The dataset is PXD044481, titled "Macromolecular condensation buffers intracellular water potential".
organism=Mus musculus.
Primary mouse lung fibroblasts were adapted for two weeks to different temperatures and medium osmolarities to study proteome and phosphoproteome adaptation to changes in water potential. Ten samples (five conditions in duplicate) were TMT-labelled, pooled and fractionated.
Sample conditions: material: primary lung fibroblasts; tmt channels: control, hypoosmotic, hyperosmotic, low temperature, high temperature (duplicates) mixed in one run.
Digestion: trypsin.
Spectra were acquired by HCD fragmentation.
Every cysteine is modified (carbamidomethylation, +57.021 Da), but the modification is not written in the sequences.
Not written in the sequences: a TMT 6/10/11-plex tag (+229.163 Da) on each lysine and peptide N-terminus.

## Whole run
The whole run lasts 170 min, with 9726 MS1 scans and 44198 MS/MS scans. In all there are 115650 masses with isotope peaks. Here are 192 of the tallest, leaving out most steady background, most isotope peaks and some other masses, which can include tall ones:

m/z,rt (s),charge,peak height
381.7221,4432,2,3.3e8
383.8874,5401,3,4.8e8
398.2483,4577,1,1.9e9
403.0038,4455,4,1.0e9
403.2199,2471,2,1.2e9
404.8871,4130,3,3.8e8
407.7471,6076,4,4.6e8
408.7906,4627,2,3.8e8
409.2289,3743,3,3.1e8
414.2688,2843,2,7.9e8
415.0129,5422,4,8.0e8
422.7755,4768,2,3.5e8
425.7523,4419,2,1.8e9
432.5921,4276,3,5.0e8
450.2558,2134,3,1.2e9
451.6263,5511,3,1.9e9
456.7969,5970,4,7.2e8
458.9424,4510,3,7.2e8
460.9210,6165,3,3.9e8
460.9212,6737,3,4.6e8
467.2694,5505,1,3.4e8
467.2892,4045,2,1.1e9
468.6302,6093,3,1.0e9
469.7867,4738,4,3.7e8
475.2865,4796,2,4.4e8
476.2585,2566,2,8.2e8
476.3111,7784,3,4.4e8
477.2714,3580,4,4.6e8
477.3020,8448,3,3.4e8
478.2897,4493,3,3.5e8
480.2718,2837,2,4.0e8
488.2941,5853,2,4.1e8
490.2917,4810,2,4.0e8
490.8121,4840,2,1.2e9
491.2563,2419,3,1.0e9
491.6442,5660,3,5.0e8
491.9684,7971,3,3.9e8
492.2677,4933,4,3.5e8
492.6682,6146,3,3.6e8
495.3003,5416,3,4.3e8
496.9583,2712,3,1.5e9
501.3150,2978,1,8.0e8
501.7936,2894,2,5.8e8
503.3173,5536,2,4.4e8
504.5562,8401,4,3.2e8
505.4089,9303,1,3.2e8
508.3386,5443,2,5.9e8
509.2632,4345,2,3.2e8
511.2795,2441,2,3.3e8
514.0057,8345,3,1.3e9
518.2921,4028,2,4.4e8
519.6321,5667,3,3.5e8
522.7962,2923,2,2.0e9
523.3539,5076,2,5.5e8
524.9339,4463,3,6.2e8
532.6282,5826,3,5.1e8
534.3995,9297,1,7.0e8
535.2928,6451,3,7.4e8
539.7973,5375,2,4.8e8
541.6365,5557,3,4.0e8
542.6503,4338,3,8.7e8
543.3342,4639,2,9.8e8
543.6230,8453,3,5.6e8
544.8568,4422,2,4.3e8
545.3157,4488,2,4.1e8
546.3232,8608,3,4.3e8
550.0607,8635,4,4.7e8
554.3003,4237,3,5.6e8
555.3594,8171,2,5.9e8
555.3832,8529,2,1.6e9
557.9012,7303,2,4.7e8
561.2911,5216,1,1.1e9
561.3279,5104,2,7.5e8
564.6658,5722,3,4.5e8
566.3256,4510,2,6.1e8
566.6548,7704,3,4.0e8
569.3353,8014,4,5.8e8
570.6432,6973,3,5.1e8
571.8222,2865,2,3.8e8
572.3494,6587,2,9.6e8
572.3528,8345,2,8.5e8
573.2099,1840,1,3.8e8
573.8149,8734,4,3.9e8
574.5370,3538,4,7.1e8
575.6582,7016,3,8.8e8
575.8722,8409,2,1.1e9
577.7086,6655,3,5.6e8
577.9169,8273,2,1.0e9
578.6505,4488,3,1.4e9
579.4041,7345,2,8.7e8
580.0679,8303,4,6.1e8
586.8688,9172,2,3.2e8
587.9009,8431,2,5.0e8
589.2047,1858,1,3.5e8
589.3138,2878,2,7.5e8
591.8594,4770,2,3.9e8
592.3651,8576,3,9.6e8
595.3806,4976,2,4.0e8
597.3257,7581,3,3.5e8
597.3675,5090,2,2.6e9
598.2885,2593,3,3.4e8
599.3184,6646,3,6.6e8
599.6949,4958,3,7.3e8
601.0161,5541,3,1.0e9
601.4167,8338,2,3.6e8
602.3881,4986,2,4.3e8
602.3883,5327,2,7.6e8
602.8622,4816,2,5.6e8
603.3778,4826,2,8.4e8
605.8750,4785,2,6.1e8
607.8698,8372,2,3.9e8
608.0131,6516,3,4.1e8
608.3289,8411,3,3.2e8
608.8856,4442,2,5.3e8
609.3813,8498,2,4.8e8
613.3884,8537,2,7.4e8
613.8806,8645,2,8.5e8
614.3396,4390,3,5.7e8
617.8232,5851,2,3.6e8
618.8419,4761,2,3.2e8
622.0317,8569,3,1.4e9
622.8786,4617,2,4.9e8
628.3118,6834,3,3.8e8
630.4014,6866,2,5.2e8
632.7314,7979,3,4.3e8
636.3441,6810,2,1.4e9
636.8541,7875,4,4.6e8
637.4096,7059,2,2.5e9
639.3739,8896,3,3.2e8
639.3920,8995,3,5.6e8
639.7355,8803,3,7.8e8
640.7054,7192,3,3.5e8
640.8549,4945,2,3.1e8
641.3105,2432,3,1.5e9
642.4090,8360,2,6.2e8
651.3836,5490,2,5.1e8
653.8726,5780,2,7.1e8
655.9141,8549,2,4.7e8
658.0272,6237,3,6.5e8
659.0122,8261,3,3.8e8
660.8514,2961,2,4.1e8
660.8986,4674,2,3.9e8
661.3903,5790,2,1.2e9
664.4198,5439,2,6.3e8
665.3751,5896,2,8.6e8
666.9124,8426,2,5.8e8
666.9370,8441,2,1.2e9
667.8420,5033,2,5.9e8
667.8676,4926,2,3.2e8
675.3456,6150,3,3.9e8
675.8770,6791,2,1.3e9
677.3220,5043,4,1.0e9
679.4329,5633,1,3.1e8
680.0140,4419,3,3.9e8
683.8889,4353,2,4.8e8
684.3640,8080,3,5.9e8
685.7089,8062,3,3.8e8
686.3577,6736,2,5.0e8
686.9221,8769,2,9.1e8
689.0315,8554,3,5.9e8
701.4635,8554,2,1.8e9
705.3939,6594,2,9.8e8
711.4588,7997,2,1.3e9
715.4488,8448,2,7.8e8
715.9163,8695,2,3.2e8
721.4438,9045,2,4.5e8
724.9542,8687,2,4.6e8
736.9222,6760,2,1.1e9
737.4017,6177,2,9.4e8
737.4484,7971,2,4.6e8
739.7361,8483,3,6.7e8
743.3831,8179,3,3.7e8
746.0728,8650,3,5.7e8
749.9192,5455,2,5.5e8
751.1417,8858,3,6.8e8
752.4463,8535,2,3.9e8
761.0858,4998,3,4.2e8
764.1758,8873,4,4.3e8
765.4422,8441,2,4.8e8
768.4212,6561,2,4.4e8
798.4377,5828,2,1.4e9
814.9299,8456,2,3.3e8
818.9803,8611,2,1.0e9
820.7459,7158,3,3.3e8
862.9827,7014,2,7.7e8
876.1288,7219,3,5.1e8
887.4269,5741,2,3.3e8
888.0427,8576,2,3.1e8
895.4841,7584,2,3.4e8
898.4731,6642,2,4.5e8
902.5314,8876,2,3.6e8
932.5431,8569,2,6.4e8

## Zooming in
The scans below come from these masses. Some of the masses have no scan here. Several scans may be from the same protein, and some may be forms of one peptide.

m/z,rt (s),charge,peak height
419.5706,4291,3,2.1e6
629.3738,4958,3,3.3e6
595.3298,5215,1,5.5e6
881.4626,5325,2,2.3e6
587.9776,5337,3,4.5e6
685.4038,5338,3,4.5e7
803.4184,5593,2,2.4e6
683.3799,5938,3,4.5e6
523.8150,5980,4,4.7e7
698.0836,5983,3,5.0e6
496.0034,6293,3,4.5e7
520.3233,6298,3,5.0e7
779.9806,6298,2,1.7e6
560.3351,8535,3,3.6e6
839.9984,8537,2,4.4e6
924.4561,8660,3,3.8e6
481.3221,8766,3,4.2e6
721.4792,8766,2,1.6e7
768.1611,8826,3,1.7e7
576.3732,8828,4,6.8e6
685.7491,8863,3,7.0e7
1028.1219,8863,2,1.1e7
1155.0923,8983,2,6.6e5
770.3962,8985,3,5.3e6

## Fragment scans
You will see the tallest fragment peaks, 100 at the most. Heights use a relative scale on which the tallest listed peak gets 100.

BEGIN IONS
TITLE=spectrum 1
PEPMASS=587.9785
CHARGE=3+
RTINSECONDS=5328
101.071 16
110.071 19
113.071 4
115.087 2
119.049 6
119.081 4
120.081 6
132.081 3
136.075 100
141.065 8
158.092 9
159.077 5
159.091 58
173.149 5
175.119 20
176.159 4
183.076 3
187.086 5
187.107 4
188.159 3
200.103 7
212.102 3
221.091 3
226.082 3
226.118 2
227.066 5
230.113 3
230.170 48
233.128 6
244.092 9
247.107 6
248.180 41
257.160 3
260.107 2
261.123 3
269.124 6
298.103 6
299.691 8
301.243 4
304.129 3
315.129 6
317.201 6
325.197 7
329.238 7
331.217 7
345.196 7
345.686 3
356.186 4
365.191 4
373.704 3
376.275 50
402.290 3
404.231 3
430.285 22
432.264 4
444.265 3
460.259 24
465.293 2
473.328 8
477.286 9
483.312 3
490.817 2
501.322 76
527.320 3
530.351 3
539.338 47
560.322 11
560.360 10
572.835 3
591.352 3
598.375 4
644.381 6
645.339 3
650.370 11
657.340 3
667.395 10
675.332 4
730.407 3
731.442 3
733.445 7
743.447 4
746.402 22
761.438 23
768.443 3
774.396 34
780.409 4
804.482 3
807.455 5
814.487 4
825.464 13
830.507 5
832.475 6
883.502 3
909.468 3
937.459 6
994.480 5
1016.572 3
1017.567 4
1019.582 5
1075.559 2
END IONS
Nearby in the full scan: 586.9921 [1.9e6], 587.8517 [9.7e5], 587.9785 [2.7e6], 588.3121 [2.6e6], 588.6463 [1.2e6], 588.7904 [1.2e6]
What each peak is: [(376.275, "y1"), (539.338, "y2"), (667.395, "y3"), (768.443, "y4"), (825.464, "y5"), (331.217, "b1"), (460.259, "b2"), (774.396, "b4"), (937.459, "b5"), (994.480, "b6"), (650.370, "y3-NH3"), (807.455, "y5-H2O"), (404.231, "y5-H2O 2+"), (432.264, "a2"), (560.322, "a3"), (746.402, "a4"), (909.468, "a5"), (101.071, "Q immonium"), (136.075, "Y immonium"), (159.091, "W immonium"), (230.170, "whole tag")]
Proposed peptide: TEQWYGTQYK [near certain, 99%]
Source protein: Insulin-degrading enzyme (Ide, Q8CGB9)

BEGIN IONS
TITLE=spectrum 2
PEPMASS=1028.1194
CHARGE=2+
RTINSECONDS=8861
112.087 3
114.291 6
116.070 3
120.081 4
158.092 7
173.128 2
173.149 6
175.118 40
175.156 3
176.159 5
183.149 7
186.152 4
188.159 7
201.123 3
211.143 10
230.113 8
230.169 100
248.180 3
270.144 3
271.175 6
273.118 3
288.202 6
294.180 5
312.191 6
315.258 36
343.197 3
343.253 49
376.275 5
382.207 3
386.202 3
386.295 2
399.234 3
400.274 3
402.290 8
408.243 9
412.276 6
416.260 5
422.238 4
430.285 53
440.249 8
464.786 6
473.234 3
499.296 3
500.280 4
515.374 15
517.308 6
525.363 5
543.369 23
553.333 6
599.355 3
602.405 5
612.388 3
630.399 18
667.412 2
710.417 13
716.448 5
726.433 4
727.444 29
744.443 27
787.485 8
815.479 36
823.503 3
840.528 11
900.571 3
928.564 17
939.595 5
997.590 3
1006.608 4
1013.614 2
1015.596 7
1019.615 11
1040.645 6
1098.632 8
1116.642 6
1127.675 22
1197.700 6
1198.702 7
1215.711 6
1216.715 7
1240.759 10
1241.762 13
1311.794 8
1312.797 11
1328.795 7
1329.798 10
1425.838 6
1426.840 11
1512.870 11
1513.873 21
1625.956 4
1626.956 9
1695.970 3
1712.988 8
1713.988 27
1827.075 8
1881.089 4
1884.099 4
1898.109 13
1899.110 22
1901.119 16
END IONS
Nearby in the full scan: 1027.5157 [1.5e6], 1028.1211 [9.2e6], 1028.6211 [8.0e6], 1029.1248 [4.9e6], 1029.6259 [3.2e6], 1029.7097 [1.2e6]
What each peak is: [(175.118, "y1"), (288.202, "y2"), (416.260, "y3"), (517.308, "y4"), (727.444, "y6"), (840.528, "y7"), (939.595, "y8"), (1040.645, "y9"), (1127.675, "y10"), (1240.759, "y11"), (1311.794, "y12"), (1512.870, "y14"), (1625.956, "y15"), (1712.988, "y16"), (343.253, "b1"), (430.285, "b2"), (543.369, "b3"), (630.399, "b4"), (744.443, "b5"), (815.479, "b6"), (928.564, "b7"), (1015.596, "b8"), (1116.642, "b9"), (1215.711, "b10"), (1328.795, "b11"), (1425.838, "b12"), (158.092, "y1-NH3"), (271.175, "y2-NH3"), (399.234, "y3-NH3"), (499.296, "y4-H2O"), (500.280, "y4-NH3"), (710.417, "y6-NH3"), (823.503, "y7-NH3"), (1695.970, "y16-NH3"), (412.276, "b2-H2O"), (525.363, "b3-H2O"), (612.388, "b4-H2O"), (726.433, "b5-H2O"), (997.590, "b8-H2O"), (1098.632, "b9-H2O"), (1197.700, "b10-H2O"), (315.258, "a1"), (402.290, "a2"), (515.374, "a3"), (602.405, "a4"), (716.448, "a5"), (787.485, "a6"), (900.571, "a7"), (1019.615, "precursor-NH3 2+"), (173.128, "SL-CO internal"), (183.149, "LP-CO internal"), (201.123, "SL internal"), (211.143, "LP internal"), (230.113, "TQ internal"), (273.118, "SNA internal"), (294.180, "PLT-H2O internal"), (312.191, "PLT internal"), (343.197, "LTQ internal"), (386.202, "LSNA internal"), (440.249, "PLTQ internal"), (553.333, "PLTQL internal"), (112.087, "R-NH3 immonium"), (230.169, "whole tag"), (1198.702, "b10-H2O iso1"), (1216.715, "b10 iso1"), (1241.762, "y11 iso1"), (1312.797, "y12 iso1"), (1329.798, "b11 iso1"), (1513.873, "y14 iso1")]
Proposed peptide: LSLSNAISTVLPLTQLR [near certain, 99%]
Source protein: Cytoplasmic dynein 1 heavy chain 1 (Dync1h1, Q9JHU4)

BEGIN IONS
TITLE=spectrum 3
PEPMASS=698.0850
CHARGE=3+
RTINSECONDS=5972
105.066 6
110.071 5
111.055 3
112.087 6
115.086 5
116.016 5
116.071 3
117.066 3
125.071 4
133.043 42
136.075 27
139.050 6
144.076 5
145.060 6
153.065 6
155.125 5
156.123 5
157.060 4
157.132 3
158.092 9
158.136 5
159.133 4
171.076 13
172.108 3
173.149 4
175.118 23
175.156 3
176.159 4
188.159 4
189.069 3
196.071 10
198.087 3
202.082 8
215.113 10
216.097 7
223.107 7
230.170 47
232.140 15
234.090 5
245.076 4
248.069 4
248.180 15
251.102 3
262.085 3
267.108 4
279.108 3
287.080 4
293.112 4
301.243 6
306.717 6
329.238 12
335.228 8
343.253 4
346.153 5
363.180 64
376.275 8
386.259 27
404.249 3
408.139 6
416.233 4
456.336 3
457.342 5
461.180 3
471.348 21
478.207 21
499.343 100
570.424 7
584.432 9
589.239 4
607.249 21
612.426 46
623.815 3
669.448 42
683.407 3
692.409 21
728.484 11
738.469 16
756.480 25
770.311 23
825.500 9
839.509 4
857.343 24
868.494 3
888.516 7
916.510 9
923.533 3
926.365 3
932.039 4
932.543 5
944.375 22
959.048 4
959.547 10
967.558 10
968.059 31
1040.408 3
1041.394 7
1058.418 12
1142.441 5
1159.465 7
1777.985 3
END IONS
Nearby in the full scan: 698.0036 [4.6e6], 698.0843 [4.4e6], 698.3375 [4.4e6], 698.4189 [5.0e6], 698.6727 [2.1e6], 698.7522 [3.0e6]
What each peak is: [(376.275, "y1"), (416.233, "b2"), (623.815, "b9 2+"), (692.409, "precursor-NH3 3+"), (112.087, "R-NH3 immonium"), (230.170, "whole tag")]
Proposed peptide: GEMTALREELKK [very likely, 90%]
Source protein: Cytoplasmic dynein 1 heavy chain 1 (Dync1h1, Q9JHU4)

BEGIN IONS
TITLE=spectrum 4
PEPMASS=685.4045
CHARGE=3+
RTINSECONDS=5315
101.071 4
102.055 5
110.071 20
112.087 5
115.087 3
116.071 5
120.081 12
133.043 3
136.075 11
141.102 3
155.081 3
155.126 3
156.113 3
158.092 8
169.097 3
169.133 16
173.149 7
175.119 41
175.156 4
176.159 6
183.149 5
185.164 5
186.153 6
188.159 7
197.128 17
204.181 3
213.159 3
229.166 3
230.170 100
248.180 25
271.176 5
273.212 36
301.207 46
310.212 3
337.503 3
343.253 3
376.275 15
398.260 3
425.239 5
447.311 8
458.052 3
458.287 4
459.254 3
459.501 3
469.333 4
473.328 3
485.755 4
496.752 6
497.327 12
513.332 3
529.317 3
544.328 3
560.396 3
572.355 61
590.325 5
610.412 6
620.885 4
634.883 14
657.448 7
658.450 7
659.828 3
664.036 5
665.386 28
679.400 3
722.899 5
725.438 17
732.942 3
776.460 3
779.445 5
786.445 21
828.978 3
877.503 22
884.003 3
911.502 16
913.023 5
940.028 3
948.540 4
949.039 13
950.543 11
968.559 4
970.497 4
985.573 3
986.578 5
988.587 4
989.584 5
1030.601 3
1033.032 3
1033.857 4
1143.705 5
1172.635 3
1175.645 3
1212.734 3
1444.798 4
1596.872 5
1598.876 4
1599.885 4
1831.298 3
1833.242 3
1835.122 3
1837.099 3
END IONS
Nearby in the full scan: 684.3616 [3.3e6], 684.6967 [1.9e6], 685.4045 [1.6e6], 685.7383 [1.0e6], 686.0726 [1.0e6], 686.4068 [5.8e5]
What each peak is: [(175.119, "y1"), (590.325, "y5"), (786.445, "y7"), (1143.705, "y8"), (572.355, "y8 2+"), (665.386, "y10 2+"), (1444.798, "y11"), (722.899, "y11 2+"), (779.445, "y12 2+"), (828.978, "y13 2+"), (877.503, "y14 2+"), (301.207, "b1"), (398.260, "b2"), (497.327, "b3"), (610.412, "b4"), (725.438, "b5"), (911.502, "b7"), (634.883, "b8 2+"), (732.942, "b10 2+"), (776.460, "b11 2+"), (884.003, "b13 2+"), (158.092, "y1-NH3"), (271.176, "y2-NH3"), (273.212, "a1"), (469.333, "a3"), (679.400, "precursor-H2O 3+"), (169.133, "PV-CO internal"), (185.164, "VI-CO internal"), (197.128, "PV internal"), (213.159, "VI internal"), (310.212, "PVI internal"), (425.239, "PVID internal"), (544.328, "ADK internal"), (101.071, "Q immonium"), (112.087, "R-NH3 immonium"), (230.170, "whole tag")]
Proposed peptide: APVIDADKPVSSQLR [near certain, 99%]
Source protein: Cytoplasmic dynein 1 heavy chain 1 (Dync1h1, Q9JHU4)

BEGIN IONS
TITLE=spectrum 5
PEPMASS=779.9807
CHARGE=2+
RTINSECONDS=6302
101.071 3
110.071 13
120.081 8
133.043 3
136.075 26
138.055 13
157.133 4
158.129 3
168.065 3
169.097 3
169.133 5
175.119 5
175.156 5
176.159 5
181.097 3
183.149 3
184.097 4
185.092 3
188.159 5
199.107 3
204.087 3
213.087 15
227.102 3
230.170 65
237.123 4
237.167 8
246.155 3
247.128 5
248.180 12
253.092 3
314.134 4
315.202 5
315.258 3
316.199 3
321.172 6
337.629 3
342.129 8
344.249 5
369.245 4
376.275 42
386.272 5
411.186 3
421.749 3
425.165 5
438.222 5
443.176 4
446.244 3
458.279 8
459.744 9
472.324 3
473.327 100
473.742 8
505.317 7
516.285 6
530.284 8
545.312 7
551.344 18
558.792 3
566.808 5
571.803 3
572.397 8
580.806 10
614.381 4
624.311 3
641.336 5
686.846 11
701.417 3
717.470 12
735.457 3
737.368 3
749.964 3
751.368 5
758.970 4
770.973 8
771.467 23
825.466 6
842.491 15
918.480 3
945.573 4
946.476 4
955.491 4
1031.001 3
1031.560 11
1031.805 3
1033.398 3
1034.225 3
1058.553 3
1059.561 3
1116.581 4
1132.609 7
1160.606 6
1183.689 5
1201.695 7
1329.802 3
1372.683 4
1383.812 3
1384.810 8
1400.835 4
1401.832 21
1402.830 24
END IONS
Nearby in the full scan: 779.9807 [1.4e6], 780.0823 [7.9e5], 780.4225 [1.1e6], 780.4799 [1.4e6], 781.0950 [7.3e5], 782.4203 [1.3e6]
What each peak is: [(376.275, "y1"), (505.317, "y2"), (717.470, "y4"), (945.573, "y6"), (551.344, "y7 2+"), (458.279, "b2"), (614.381, "b3"), (842.491, "b5"), (421.749, "b5 2+"), (1183.689, "b8"), (825.466, "b5-NH3"), (315.258, "a1"), (770.973, "precursor-H2O 2+"), (771.467, "precursor-NH3 2+"), (230.170, "whole tag")]
Proposed peptide: IDRLDLVEK [near certain, 98%]
Source protein: Extracellular superoxide dismutase [Cu-Zn] (Sod3, O09164)

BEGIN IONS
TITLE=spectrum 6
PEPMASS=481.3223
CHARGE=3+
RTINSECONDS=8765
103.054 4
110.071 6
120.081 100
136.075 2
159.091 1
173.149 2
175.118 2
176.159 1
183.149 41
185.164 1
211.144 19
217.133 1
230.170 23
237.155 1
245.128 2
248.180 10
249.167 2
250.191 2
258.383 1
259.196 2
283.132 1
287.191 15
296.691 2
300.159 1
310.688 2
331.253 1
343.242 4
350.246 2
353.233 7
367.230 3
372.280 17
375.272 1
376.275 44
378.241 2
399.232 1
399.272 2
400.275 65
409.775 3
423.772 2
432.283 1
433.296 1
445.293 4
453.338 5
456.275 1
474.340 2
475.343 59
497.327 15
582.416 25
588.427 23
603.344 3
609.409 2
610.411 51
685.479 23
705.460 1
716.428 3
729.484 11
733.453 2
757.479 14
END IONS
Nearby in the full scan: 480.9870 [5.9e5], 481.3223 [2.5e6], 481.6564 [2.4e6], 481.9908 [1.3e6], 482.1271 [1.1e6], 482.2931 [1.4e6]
What each peak is: [(376.275, "y1"), (475.343, "y2"), (588.427, "y3"), (685.479, "y4"), (343.242, "y4 2+"), (287.191, "b1"), (400.275, "b2"), (497.327, "b3"), (610.411, "b4"), (757.479, "b5"), (259.196, "a1"), (372.280, "a2"), (582.416, "a4"), (729.484, "a5"), (183.149, "LP-CO internal"), (211.144, "LP internal"), (217.133, "FP-CO internal"), (245.128, "FP internal"), (120.081, "F immonium"), (230.170, "whole tag")]
Proposed peptide: GLPLFPLVK [near certain, 99%]
Source protein: Insulin-degrading enzyme (Ide, Q8CGB9)

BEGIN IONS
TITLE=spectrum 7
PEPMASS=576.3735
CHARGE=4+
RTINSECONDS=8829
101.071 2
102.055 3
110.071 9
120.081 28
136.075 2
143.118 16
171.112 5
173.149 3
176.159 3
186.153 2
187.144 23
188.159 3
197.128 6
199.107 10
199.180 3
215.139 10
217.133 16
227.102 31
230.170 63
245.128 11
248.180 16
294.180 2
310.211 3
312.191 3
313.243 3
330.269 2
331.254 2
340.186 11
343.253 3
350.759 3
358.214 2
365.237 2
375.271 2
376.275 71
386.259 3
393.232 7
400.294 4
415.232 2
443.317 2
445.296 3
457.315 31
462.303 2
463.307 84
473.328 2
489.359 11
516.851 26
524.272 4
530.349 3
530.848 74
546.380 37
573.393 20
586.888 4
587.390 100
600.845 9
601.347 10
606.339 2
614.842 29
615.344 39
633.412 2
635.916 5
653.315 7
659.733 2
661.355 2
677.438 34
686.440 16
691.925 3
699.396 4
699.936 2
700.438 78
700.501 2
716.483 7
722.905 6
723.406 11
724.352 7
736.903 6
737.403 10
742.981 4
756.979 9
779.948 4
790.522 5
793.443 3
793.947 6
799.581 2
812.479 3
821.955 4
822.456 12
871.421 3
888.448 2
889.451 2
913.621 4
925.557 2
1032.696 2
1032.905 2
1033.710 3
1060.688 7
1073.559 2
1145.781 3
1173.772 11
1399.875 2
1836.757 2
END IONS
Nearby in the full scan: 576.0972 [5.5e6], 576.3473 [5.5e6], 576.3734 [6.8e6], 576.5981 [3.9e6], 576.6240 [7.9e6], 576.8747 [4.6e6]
What each peak is: [(376.275, "y1"), (463.307, "y2"), (677.438, "y4"), (790.522, "y5"), (343.253, "b1"), (350.759, "b2 2+"), (799.581, "b3"), (400.294, "b3 2+"), (913.621, "b4"), (457.315, "b4 2+"), (1060.688, "b5"), (530.848, "b5 2+"), (1173.772, "b6"), (587.390, "b6 2+"), (635.916, "b7 2+"), (1399.875, "b8"), (700.438, "b8 2+"), (756.979, "b9 2+"), (445.296, "y2-H2O"), (691.925, "b8-NH3 2+"), (1032.696, "a5"), (1145.781, "a6"), (187.144, "IT-CO internal"), (197.128, "IT-H2O internal"), (199.107, "PE-CO internal"), (215.139, "IT internal"), (227.102, "PE internal"), (340.186, "LPE internal"), (358.214, "FLP internal"), (102.055, "E immonium"), (120.081, "F immonium"), (230.170, "whole tag")]
Proposed peptide: LKVNFLPEIITLSK [near certain, 99%]
Source protein: Cytoplasmic dynein 1 heavy chain 1 (Dync1h1, Q9JHU4)
Probable second peptide in the scan: YMEAFKPFLGIGLK, charge 4, m/z 576.10; its peaks: y2 489.359, b2 524.272, y3 546.380, b3 653.315, y5 716.483, b4 724.352, b5 871.421

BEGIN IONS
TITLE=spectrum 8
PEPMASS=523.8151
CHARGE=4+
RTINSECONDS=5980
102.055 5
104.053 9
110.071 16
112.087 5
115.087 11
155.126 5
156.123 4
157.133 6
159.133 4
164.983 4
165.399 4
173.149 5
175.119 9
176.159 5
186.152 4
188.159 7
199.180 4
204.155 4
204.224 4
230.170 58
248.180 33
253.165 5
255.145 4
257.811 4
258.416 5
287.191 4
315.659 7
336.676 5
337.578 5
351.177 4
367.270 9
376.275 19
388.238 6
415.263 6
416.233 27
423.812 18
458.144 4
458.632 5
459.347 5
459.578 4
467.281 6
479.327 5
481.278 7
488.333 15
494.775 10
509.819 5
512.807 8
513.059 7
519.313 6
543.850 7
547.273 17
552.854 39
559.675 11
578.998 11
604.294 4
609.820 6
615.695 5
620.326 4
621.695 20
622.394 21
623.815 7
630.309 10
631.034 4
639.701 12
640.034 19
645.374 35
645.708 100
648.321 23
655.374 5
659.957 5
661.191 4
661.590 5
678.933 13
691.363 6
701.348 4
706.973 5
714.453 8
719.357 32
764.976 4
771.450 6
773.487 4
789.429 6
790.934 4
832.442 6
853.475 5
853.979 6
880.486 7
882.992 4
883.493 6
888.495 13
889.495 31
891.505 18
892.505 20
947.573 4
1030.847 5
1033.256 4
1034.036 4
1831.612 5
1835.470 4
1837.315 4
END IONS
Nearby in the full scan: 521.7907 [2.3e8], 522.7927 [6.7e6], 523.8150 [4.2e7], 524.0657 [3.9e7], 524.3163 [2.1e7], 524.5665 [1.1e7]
Same neutral mass as scan 3, in a different charge state and at about the same time. Shared peaks include that scan's b2, b9 2+ and y1.
What each peak is: [(376.275, "y1"), (367.270, "y2 2+"), (423.812, "y3 2+"), (488.333, "y4 2+"), (552.854, "y5 2+"), (458.632, "y7 3+"), (773.487, "y9 2+"), (559.675, "y10 3+"), (287.191, "b1"), (416.233, "b2"), (547.273, "b3"), (648.321, "b4"), (719.357, "b5"), (832.442, "b6"), (494.775, "b7 2+"), (623.815, "b9 2+"), (479.327, "y4-H2O 2+"), (543.850, "y5-H2O 2+"), (622.394, "y6-NH3 2+"), (678.933, "y7-NH3 2+"), (714.453, "y8-NH3 2+"), (764.976, "y9-NH3 2+"), (630.309, "b4-H2O"), (701.348, "b5-H2O"), (388.238, "a2"), (620.326, "a4"), (691.363, "a5"), (519.313, "precursor-H2O 4+"), (102.055, "E immonium"), (104.053, "M immonium"), (112.087, "R-NH3 immonium"), (230.170, "whole tag")]
Proposed peptide: GEMTALREELKK [near certain, 99%]
Source protein: Cytoplasmic dynein 1 heavy chain 1 (Dync1h1, Q9JHU4)

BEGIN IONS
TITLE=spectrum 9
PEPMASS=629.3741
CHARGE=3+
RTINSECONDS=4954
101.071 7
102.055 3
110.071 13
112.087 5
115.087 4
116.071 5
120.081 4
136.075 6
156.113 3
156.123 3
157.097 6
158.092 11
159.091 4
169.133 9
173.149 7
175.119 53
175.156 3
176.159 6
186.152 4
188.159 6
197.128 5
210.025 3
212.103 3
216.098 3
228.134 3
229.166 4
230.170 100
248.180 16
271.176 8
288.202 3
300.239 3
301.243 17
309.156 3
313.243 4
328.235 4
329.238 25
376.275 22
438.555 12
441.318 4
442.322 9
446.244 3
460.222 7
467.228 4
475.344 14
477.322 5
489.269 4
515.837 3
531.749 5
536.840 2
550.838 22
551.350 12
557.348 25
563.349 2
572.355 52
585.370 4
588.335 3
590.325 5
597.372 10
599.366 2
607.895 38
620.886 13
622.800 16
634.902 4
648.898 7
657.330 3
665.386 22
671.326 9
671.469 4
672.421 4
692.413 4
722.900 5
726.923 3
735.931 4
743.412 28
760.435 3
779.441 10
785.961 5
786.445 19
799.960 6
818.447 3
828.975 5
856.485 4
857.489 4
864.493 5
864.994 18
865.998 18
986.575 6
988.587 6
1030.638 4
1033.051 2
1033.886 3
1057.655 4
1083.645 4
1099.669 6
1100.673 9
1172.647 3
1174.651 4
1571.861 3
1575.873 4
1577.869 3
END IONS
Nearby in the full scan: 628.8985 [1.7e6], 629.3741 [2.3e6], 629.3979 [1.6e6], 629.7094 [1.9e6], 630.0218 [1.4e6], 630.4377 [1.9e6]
Compared with scan 4, this peptide measures about 168.09 Da lighter. The peaks in common include that scan's y1, y5, y7, y8 2+, y10 2+, y11 2+ and y12 2+. Shifted by that mass, divided by the ion's charge: that scan's b3 to 329.238 (b1 here), b4 to 442.322 (b2 here), b5 to 557.348 (b3 here), b7 to 743.412 (b5 here), b8 2+ to 550.838 (b6 2+ here).
What each peak is: [(175.119, "y1"), (288.202, "y2"), (590.325, "y5"), (786.445, "y7"), (572.355, "y8 2+"), (665.386, "y10 2+"), (722.900, "y11 2+"), (779.441, "y12 2+"), (329.238, "b1"), (442.322, "b2"), (557.348, "b3"), (743.412, "b5"), (1100.673, "b6"), (550.838, "b6 2+"), (599.366, "b7 2+"), (648.898, "b8 2+"), (692.413, "b9 2+"), (735.931, "b10 2+"), (799.960, "b11 2+"), (158.092, "y1-NH3"), (271.176, "y2-NH3"), (563.349, "y8-H2O 2+"), (1083.645, "b6-NH3"), (726.923, "b10-H2O 2+"), (301.243, "a1"), (101.071, "Q immonium"), (112.087, "R-NH3 immonium"), (230.170, "whole tag")]
Proposed peptide: VIDADKPVSSQLR [near certain, 99%]
Source protein: Cytoplasmic dynein 1 heavy chain 1 (Dync1h1, Q9JHU4)

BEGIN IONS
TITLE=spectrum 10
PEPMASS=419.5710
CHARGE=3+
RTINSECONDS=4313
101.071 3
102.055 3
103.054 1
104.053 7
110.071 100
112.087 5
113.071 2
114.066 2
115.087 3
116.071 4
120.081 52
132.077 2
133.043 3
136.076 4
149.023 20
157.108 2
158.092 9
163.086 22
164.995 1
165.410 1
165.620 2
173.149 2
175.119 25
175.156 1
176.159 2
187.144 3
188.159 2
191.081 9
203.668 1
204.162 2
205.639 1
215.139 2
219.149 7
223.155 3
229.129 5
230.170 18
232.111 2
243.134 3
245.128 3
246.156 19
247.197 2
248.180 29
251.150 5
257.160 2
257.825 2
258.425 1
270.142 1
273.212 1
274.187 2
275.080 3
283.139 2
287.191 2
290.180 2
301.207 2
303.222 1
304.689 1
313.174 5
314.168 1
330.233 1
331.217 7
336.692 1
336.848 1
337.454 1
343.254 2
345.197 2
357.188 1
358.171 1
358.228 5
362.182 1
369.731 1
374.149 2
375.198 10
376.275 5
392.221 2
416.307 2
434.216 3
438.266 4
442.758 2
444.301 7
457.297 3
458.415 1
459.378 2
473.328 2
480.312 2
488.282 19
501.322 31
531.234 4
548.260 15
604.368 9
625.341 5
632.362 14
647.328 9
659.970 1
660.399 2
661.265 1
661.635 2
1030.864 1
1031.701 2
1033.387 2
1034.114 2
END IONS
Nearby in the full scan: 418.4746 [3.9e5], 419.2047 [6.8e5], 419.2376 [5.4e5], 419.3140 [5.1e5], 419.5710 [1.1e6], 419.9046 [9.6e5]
What each peak is: [(175.119, "y1"), (246.156, "y2"), (375.198, "y3"), (488.282, "y4"), (625.341, "y5"), (313.174, "y5 2+"), (331.217, "b1"), (444.301, "b2"), (501.322, "b3"), (632.362, "b4"), (157.108, "y1-H2O"), (158.092, "y1-NH3"), (229.129, "y2-NH3"), (357.188, "y3-H2O"), (358.171, "y3-NH3"), (303.222, "a1"), (416.307, "a2"), (473.328, "a3"), (604.368, "a4"), (215.139, "LE-CO internal"), (223.155, "HL-CO internal"), (243.134, "LE internal"), (251.150, "HL internal"), (314.168, "LEA internal"), (102.055, "E immonium"), (104.053, "M immonium"), (110.071, "H immonium"), (112.087, "R-NH3 immonium"), (230.170, "whole tag")]
Proposed peptide: TLGMHLEAR [near certain, 99%]
Source protein: Gamma-taxilin (Txlng, Q8BHN1)

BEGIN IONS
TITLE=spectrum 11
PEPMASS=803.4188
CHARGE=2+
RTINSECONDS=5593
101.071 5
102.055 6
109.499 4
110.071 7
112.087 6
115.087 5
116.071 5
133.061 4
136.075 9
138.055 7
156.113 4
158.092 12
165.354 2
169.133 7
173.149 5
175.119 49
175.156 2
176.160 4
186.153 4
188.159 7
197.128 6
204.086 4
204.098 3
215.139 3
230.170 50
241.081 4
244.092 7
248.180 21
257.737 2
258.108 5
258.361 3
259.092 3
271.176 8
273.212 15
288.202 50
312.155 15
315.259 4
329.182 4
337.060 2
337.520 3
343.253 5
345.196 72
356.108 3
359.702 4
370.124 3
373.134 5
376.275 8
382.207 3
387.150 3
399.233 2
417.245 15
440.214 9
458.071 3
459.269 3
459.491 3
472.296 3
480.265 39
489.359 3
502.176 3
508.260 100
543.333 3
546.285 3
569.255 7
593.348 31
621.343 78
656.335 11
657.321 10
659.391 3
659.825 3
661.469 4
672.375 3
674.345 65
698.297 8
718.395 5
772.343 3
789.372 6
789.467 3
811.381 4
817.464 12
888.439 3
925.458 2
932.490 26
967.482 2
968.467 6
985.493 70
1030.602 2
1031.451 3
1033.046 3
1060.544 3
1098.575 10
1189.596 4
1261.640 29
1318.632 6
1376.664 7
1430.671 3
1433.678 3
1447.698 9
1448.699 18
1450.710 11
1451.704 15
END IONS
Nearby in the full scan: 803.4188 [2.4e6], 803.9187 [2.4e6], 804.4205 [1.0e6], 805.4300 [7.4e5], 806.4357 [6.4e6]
What each peak is: [(175.119, "y1"), (288.202, "y2"), (417.245, "y3"), (546.285, "y4"), (674.345, "y5"), (789.372, "y6"), (888.439, "y7"), (985.493, "y8"), (1098.575, "y9"), (1261.640, "y10"), (345.196, "b1"), (508.260, "b2"), (621.343, "b3"), (718.395, "b4"), (817.464, "b5"), (932.490, "b6"), (1060.544, "b7"), (1189.596, "b8"), (1318.632, "b9"), (158.092, "y1-NH3"), (271.176, "y2-NH3"), (399.233, "y3-H2O"), (656.335, "y5-H2O"), (657.321, "y5-NH3"), (772.343, "y6-NH3"), (967.482, "y8-H2O"), (968.467, "y8-NH3"), (480.265, "a2"), (593.348, "a3"), (789.467, "a5"), (169.133, "PV-CO internal"), (197.128, "PV internal"), (241.081, "EE-H2O internal"), (244.092, "DQ internal"), (258.108, "QE internal"), (259.092, "EE internal"), (312.155, "PVD internal"), (373.134, "DQE internal"), (387.150, "QEE internal"), (440.214, "PVDQ internal"), (502.176, "DQEE internal"), (569.255, "PVDQE internal"), (698.297, "PVDQEE internal"), (101.071, "Q immonium"), (102.055, "E immonium"), (112.087, "R-NH3 immonium"), (136.075, "Y immonium"), (230.170, "whole tag")]
Proposed peptide: DYIPVDQEELR [near certain, 99%]
Source protein: Cytoplasmic dynein 1 heavy chain 1 (Dync1h1, Q9JHU4)

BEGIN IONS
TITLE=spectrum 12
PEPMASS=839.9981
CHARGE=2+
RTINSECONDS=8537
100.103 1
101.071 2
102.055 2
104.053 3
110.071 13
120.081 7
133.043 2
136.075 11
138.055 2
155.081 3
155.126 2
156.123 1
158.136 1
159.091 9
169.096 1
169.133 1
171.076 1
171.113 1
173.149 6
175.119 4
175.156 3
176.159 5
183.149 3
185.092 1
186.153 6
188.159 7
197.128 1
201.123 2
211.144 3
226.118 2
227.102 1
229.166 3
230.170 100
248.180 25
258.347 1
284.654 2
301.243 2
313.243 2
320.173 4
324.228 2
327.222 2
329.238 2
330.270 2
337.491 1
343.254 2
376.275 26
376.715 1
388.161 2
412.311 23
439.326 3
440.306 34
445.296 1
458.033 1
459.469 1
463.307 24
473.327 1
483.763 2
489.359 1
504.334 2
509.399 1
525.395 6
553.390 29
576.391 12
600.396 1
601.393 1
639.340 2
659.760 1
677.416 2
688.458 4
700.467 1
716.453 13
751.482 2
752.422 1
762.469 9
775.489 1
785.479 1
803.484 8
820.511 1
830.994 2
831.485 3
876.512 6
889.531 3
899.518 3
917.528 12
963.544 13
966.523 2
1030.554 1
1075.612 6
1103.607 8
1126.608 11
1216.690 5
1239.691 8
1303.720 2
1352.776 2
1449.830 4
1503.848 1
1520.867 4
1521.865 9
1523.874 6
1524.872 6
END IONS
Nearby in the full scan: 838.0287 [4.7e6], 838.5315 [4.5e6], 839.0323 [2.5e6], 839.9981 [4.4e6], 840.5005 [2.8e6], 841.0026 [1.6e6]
What each peak is: [(376.275, "y1"), (463.307, "y2"), (576.391, "y3"), (762.469, "y4"), (876.512, "y5"), (963.544, "y6"), (1126.608, "y7"), (1239.691, "y8"), (1352.776, "y9"), (327.222, "b1"), (440.306, "b2"), (553.390, "b3"), (716.453, "b4"), (803.484, "b5"), (917.528, "b6"), (1103.607, "b7"), (1216.690, "b8"), (1303.720, "b9"), (445.296, "y2-H2O"), (785.479, "b5-H2O"), (899.518, "b6-H2O"), (412.311, "a2"), (525.395, "a3"), (688.458, "a4"), (775.489, "a5"), (889.531, "a6"), (1075.612, "a7"), (830.994, "precursor-H2O 2+"), (831.485, "precursor-NH3 2+"), (201.123, "LS internal"), (388.161, "SNW internal"), (136.075, "Y immonium"), (159.091, "W immonium"), (230.170, "whole tag")]
Proposed peptide: PILYSNWLSK [near certain, 99%]
Source protein: Cytoplasmic dynein 1 heavy chain 1 (Dync1h1, Q9JHU4)

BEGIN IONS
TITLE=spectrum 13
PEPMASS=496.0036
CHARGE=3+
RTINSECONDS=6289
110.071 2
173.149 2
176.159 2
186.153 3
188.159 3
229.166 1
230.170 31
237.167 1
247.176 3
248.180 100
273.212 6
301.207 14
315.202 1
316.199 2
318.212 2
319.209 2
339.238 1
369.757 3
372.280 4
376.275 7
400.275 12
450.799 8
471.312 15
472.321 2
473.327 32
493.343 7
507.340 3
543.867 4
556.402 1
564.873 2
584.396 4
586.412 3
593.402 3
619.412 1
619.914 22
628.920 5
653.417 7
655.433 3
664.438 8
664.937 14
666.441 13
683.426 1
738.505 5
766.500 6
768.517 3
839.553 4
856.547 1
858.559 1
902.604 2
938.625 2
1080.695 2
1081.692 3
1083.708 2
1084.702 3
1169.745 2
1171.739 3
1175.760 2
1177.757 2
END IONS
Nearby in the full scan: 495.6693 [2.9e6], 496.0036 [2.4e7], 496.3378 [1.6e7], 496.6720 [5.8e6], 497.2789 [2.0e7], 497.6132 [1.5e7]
What each peak is: [(376.275, "y1"), (473.327, "y2"), (237.167, "y2 2+"), (586.412, "y3"), (593.402, "y6 2+"), (301.207, "b1"), (450.799, "b4 2+"), (507.340, "b5 2+"), (584.396, "y6-H2O 2+"), (273.212, "a1"), (230.170, "whole tag")]
Proposed peptide: AKEIIPK [toss-up, 45%]; AKEILPK [toss-up, 45%]; something else [long shot, 10%]
Mass alone cannot separate the I and L versions.
Source protein: Ectoderm-neural cortex protein 1 (Enc1, O35709) (or a close relative)

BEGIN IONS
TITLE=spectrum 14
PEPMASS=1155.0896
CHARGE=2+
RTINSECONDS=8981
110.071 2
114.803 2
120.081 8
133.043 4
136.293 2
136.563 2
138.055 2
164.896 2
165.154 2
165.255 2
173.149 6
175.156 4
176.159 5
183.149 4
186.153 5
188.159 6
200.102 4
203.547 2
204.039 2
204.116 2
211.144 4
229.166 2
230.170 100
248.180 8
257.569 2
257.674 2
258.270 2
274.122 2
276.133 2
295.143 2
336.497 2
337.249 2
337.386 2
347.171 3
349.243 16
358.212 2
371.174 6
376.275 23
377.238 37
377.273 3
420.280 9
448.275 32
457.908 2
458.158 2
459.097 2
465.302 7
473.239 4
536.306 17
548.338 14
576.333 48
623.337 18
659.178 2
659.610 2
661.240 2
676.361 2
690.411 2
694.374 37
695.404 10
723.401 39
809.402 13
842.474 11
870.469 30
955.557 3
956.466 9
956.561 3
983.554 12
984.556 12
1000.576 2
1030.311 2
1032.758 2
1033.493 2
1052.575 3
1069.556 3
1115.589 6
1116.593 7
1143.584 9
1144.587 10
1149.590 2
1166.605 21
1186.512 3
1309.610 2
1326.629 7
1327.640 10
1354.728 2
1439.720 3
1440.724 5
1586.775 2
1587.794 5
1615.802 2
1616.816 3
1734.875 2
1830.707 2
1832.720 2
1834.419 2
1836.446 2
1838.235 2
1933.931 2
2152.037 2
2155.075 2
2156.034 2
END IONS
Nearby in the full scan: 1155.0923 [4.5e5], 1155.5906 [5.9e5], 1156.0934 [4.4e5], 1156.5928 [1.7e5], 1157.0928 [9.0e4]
What each peak is: [(376.275, "y1"), (536.306, "y2"), (623.337, "y3"), (694.374, "y4"), (809.402, "y5"), (956.466, "y6"), (1069.556, "y7"), (1166.605, "y8"), (1326.629, "y9"), (1439.720, "y10"), (1586.775, "y11"), (377.238, "b1"), (448.275, "b2"), (576.333, "b3"), (723.401, "b4"), (870.469, "b5"), (983.554, "b6"), (1143.584, "b7"), (1615.802, "b11"), (676.361, "y4-H2O"), (1309.610, "y9-NH3"), (349.243, "a1"), (420.280, "a2"), (548.338, "a3"), (695.404, "a4"), (842.474, "a5"), (955.557, "a6"), (1115.589, "a7"), (183.149, "PL-CO internal"), (200.102, "AQ internal"), (211.144, "PL internal"), (274.122, "LC internal"), (276.133, "QF internal"), (295.143, "FF internal"), (347.171, "AQF internal"), (358.212, "PLF internal"), (371.174, "LCP internal"), (473.239, "PLFD internal"), (120.081, "F immonium"), (133.043, "C(cam) immonium"), (230.170, "whole tag"), (956.561, "a6 iso1"), (984.556, "b6 iso1"), (1116.593, "a7 iso1"), (1144.587, "b7 iso1"), (1327.640, "y9 iso1"), (1616.816, "b11 iso1")]
Proposed peptide: FAQFFLCPLFDASCK [near certain, 99%]
Source protein: Insulin-degrading enzyme (Ide, Q8CGB9)

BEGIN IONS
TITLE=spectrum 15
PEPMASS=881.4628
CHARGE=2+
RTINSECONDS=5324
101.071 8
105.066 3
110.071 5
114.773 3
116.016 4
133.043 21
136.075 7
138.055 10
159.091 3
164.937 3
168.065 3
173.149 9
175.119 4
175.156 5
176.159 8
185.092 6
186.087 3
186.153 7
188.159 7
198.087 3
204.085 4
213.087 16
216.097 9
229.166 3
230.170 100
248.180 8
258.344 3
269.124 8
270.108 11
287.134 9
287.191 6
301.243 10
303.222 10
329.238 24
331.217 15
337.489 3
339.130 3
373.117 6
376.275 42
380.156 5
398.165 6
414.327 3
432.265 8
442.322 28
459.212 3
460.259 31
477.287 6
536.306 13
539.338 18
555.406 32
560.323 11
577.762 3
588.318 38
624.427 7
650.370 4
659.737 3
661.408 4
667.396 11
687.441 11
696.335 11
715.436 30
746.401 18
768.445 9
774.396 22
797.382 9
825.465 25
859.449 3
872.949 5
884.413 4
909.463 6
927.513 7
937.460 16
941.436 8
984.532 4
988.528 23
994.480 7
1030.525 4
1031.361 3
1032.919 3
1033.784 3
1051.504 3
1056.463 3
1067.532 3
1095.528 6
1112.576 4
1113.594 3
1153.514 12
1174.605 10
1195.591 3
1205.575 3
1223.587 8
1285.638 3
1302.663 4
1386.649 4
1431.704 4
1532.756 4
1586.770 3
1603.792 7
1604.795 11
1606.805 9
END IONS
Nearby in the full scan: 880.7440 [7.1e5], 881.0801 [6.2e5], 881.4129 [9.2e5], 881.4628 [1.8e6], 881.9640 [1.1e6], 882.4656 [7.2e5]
The same neutral mass as scan 1, at another charge and at about the same time. Shared peaks include scan 1's b4, b5, b6, y1, y2, y3, y4 and y5.
What each peak is: [(376.275, "y1"), (539.338, "y2"), (667.396, "y3"), (768.445, "y4"), (825.465, "y5"), (988.528, "y6"), (1174.605, "y7"), (1302.663, "y8"), (1431.704, "y9"), (331.217, "b1"), (460.259, "b2"), (588.318, "b3"), (774.396, "b4"), (937.460, "b5"), (994.480, "b6"), (1095.528, "b7"), (1223.587, "b8"), (1386.649, "b9"), (650.370, "y3-NH3"), (1285.638, "y8-NH3"), (1205.575, "b8-H2O"), (303.222, "a1"), (432.265, "a2"), (560.323, "a3"), (746.401, "a4"), (909.463, "a5"), (1067.532, "a7"), (1195.591, "a8"), (872.949, "precursor-NH3 2+"), (269.124, "GTQ-H2O internal"), (287.134, "GTQ internal"), (101.071, "Q immonium"), (136.075, "Y immonium"), (159.091, "W immonium"), (230.170, "whole tag")]
Proposed peptide: TEQWYGTQYK [near certain, 99%]
Source protein: Insulin-degrading enzyme (Ide, Q8CGB9)

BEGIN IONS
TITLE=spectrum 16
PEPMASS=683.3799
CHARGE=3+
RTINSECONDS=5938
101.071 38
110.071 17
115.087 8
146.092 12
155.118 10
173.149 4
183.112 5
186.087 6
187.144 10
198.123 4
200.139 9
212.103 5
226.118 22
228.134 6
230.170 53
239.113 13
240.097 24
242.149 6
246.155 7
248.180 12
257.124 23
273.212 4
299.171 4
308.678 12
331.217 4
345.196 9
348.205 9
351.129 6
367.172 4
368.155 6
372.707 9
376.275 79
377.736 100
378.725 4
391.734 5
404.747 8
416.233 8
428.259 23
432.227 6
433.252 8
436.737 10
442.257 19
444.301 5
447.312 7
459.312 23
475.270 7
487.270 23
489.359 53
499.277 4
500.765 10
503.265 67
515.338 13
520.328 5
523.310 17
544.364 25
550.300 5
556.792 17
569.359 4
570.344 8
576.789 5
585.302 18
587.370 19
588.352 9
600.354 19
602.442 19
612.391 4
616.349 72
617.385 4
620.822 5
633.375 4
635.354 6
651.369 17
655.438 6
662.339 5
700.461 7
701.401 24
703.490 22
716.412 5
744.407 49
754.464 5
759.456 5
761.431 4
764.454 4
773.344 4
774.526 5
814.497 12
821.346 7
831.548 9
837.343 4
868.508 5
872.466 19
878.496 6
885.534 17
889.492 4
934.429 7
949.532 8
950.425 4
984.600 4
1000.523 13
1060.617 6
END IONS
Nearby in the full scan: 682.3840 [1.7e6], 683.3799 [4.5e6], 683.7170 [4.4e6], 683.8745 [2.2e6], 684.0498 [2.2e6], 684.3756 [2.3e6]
What each peak is: [(376.275, "y1"), (523.310, "y2"), (651.369, "y3"), (764.454, "y4"), (878.496, "y5"), (949.532, "y6"), (475.270, "y6 2+"), (345.196, "b1"), (432.227, "b2"), (503.265, "b3"), (616.349, "b4"), (744.407, "b5"), (872.466, "b6"), (1000.523, "b7"), (459.312, "y2-CH4SO"), (587.370, "y3-CH4SO"), (814.497, "y5-CH4SO"), (885.534, "y6-CH4SO"), (984.600, "y7-CH4SO"), (588.352, "a4"), (716.412, "a5"), (299.171, "QVA internal"), (101.071, "Q immonium"), (230.170, "whole tag")]
Proposed peptide: DSAIQQQVANLQM[+15.9949]K [near certain, 99%]
Source protein: Cytoplasmic dynein 1 heavy chain 1 (Dync1h1, Q9JHU4)

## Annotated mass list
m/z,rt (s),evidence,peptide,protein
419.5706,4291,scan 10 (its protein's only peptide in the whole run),TLGMHLEAR,Txlng (rests on one peptide)
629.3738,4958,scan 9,VIDADKPVSSQLR,Dync1h1
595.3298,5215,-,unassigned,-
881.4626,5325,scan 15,TEQWYGTQYK,Ide
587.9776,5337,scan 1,TEQWYGTQYK,Ide
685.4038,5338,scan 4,APVIDADKPVSSQLR,Dync1h1
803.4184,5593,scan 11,DYIPVDQEELR,Dync1h1
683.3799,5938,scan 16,DSAIQQQVANLQM[+15.9949]K,Dync1h1
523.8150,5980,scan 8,GEMTALREELKK,Dync1h1
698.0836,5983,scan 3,GEMTALREELKK,Dync1h1
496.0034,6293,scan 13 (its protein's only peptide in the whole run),AKEIIPK (I or L uncertain),Enc1 (or a close relative) (rests on one peptide)
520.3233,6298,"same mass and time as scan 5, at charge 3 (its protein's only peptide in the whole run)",IDRLDLVEK,Sod3 (rests on one peptide)
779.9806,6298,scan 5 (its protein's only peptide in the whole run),IDRLDLVEK,Sod3 (rests on one peptide)
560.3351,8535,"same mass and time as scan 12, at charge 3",PILYSNWLSK,Dync1h1
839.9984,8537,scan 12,PILYSNWLSK,Dync1h1
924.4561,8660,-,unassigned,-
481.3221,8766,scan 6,GLPLFPLVK,Ide
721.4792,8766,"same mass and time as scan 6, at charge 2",GLPLFPLVK,Ide
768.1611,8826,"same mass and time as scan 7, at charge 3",LKVNFLPEIITLSK,Dync1h1
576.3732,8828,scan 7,LKVNFLPEIITLSK,Dync1h1
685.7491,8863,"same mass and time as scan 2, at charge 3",LSLSNAISTVLPLTQLR,Dync1h1
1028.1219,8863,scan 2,LSLSNAISTVLPLTQLR,Dync1h1
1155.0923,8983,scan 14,FAQFFLCPLFDASCK,Ide
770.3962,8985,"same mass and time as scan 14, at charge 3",FAQFFLCPLFDASCK,Ide

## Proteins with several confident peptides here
- Scans 1, 6, 14 and 15: 3 peptides of Insulin-degrading enzyme (Ide, Q8CGB9). These scans cover residues 165-179, 492-501 and 1001-1009 of its 1019 residues.
- Scans 2, 3, 4, 7, 8, 9, 11, 12 and 16: 8 peptides of Cytoplasmic dynein 1 heavy chain 1 (Dync1h1, Q9JHU4). These scans cover residues 120-134, 733-746, 1227-1240, 2171-2182, 2868-2888 and 4573-4589 of its 4644 residues.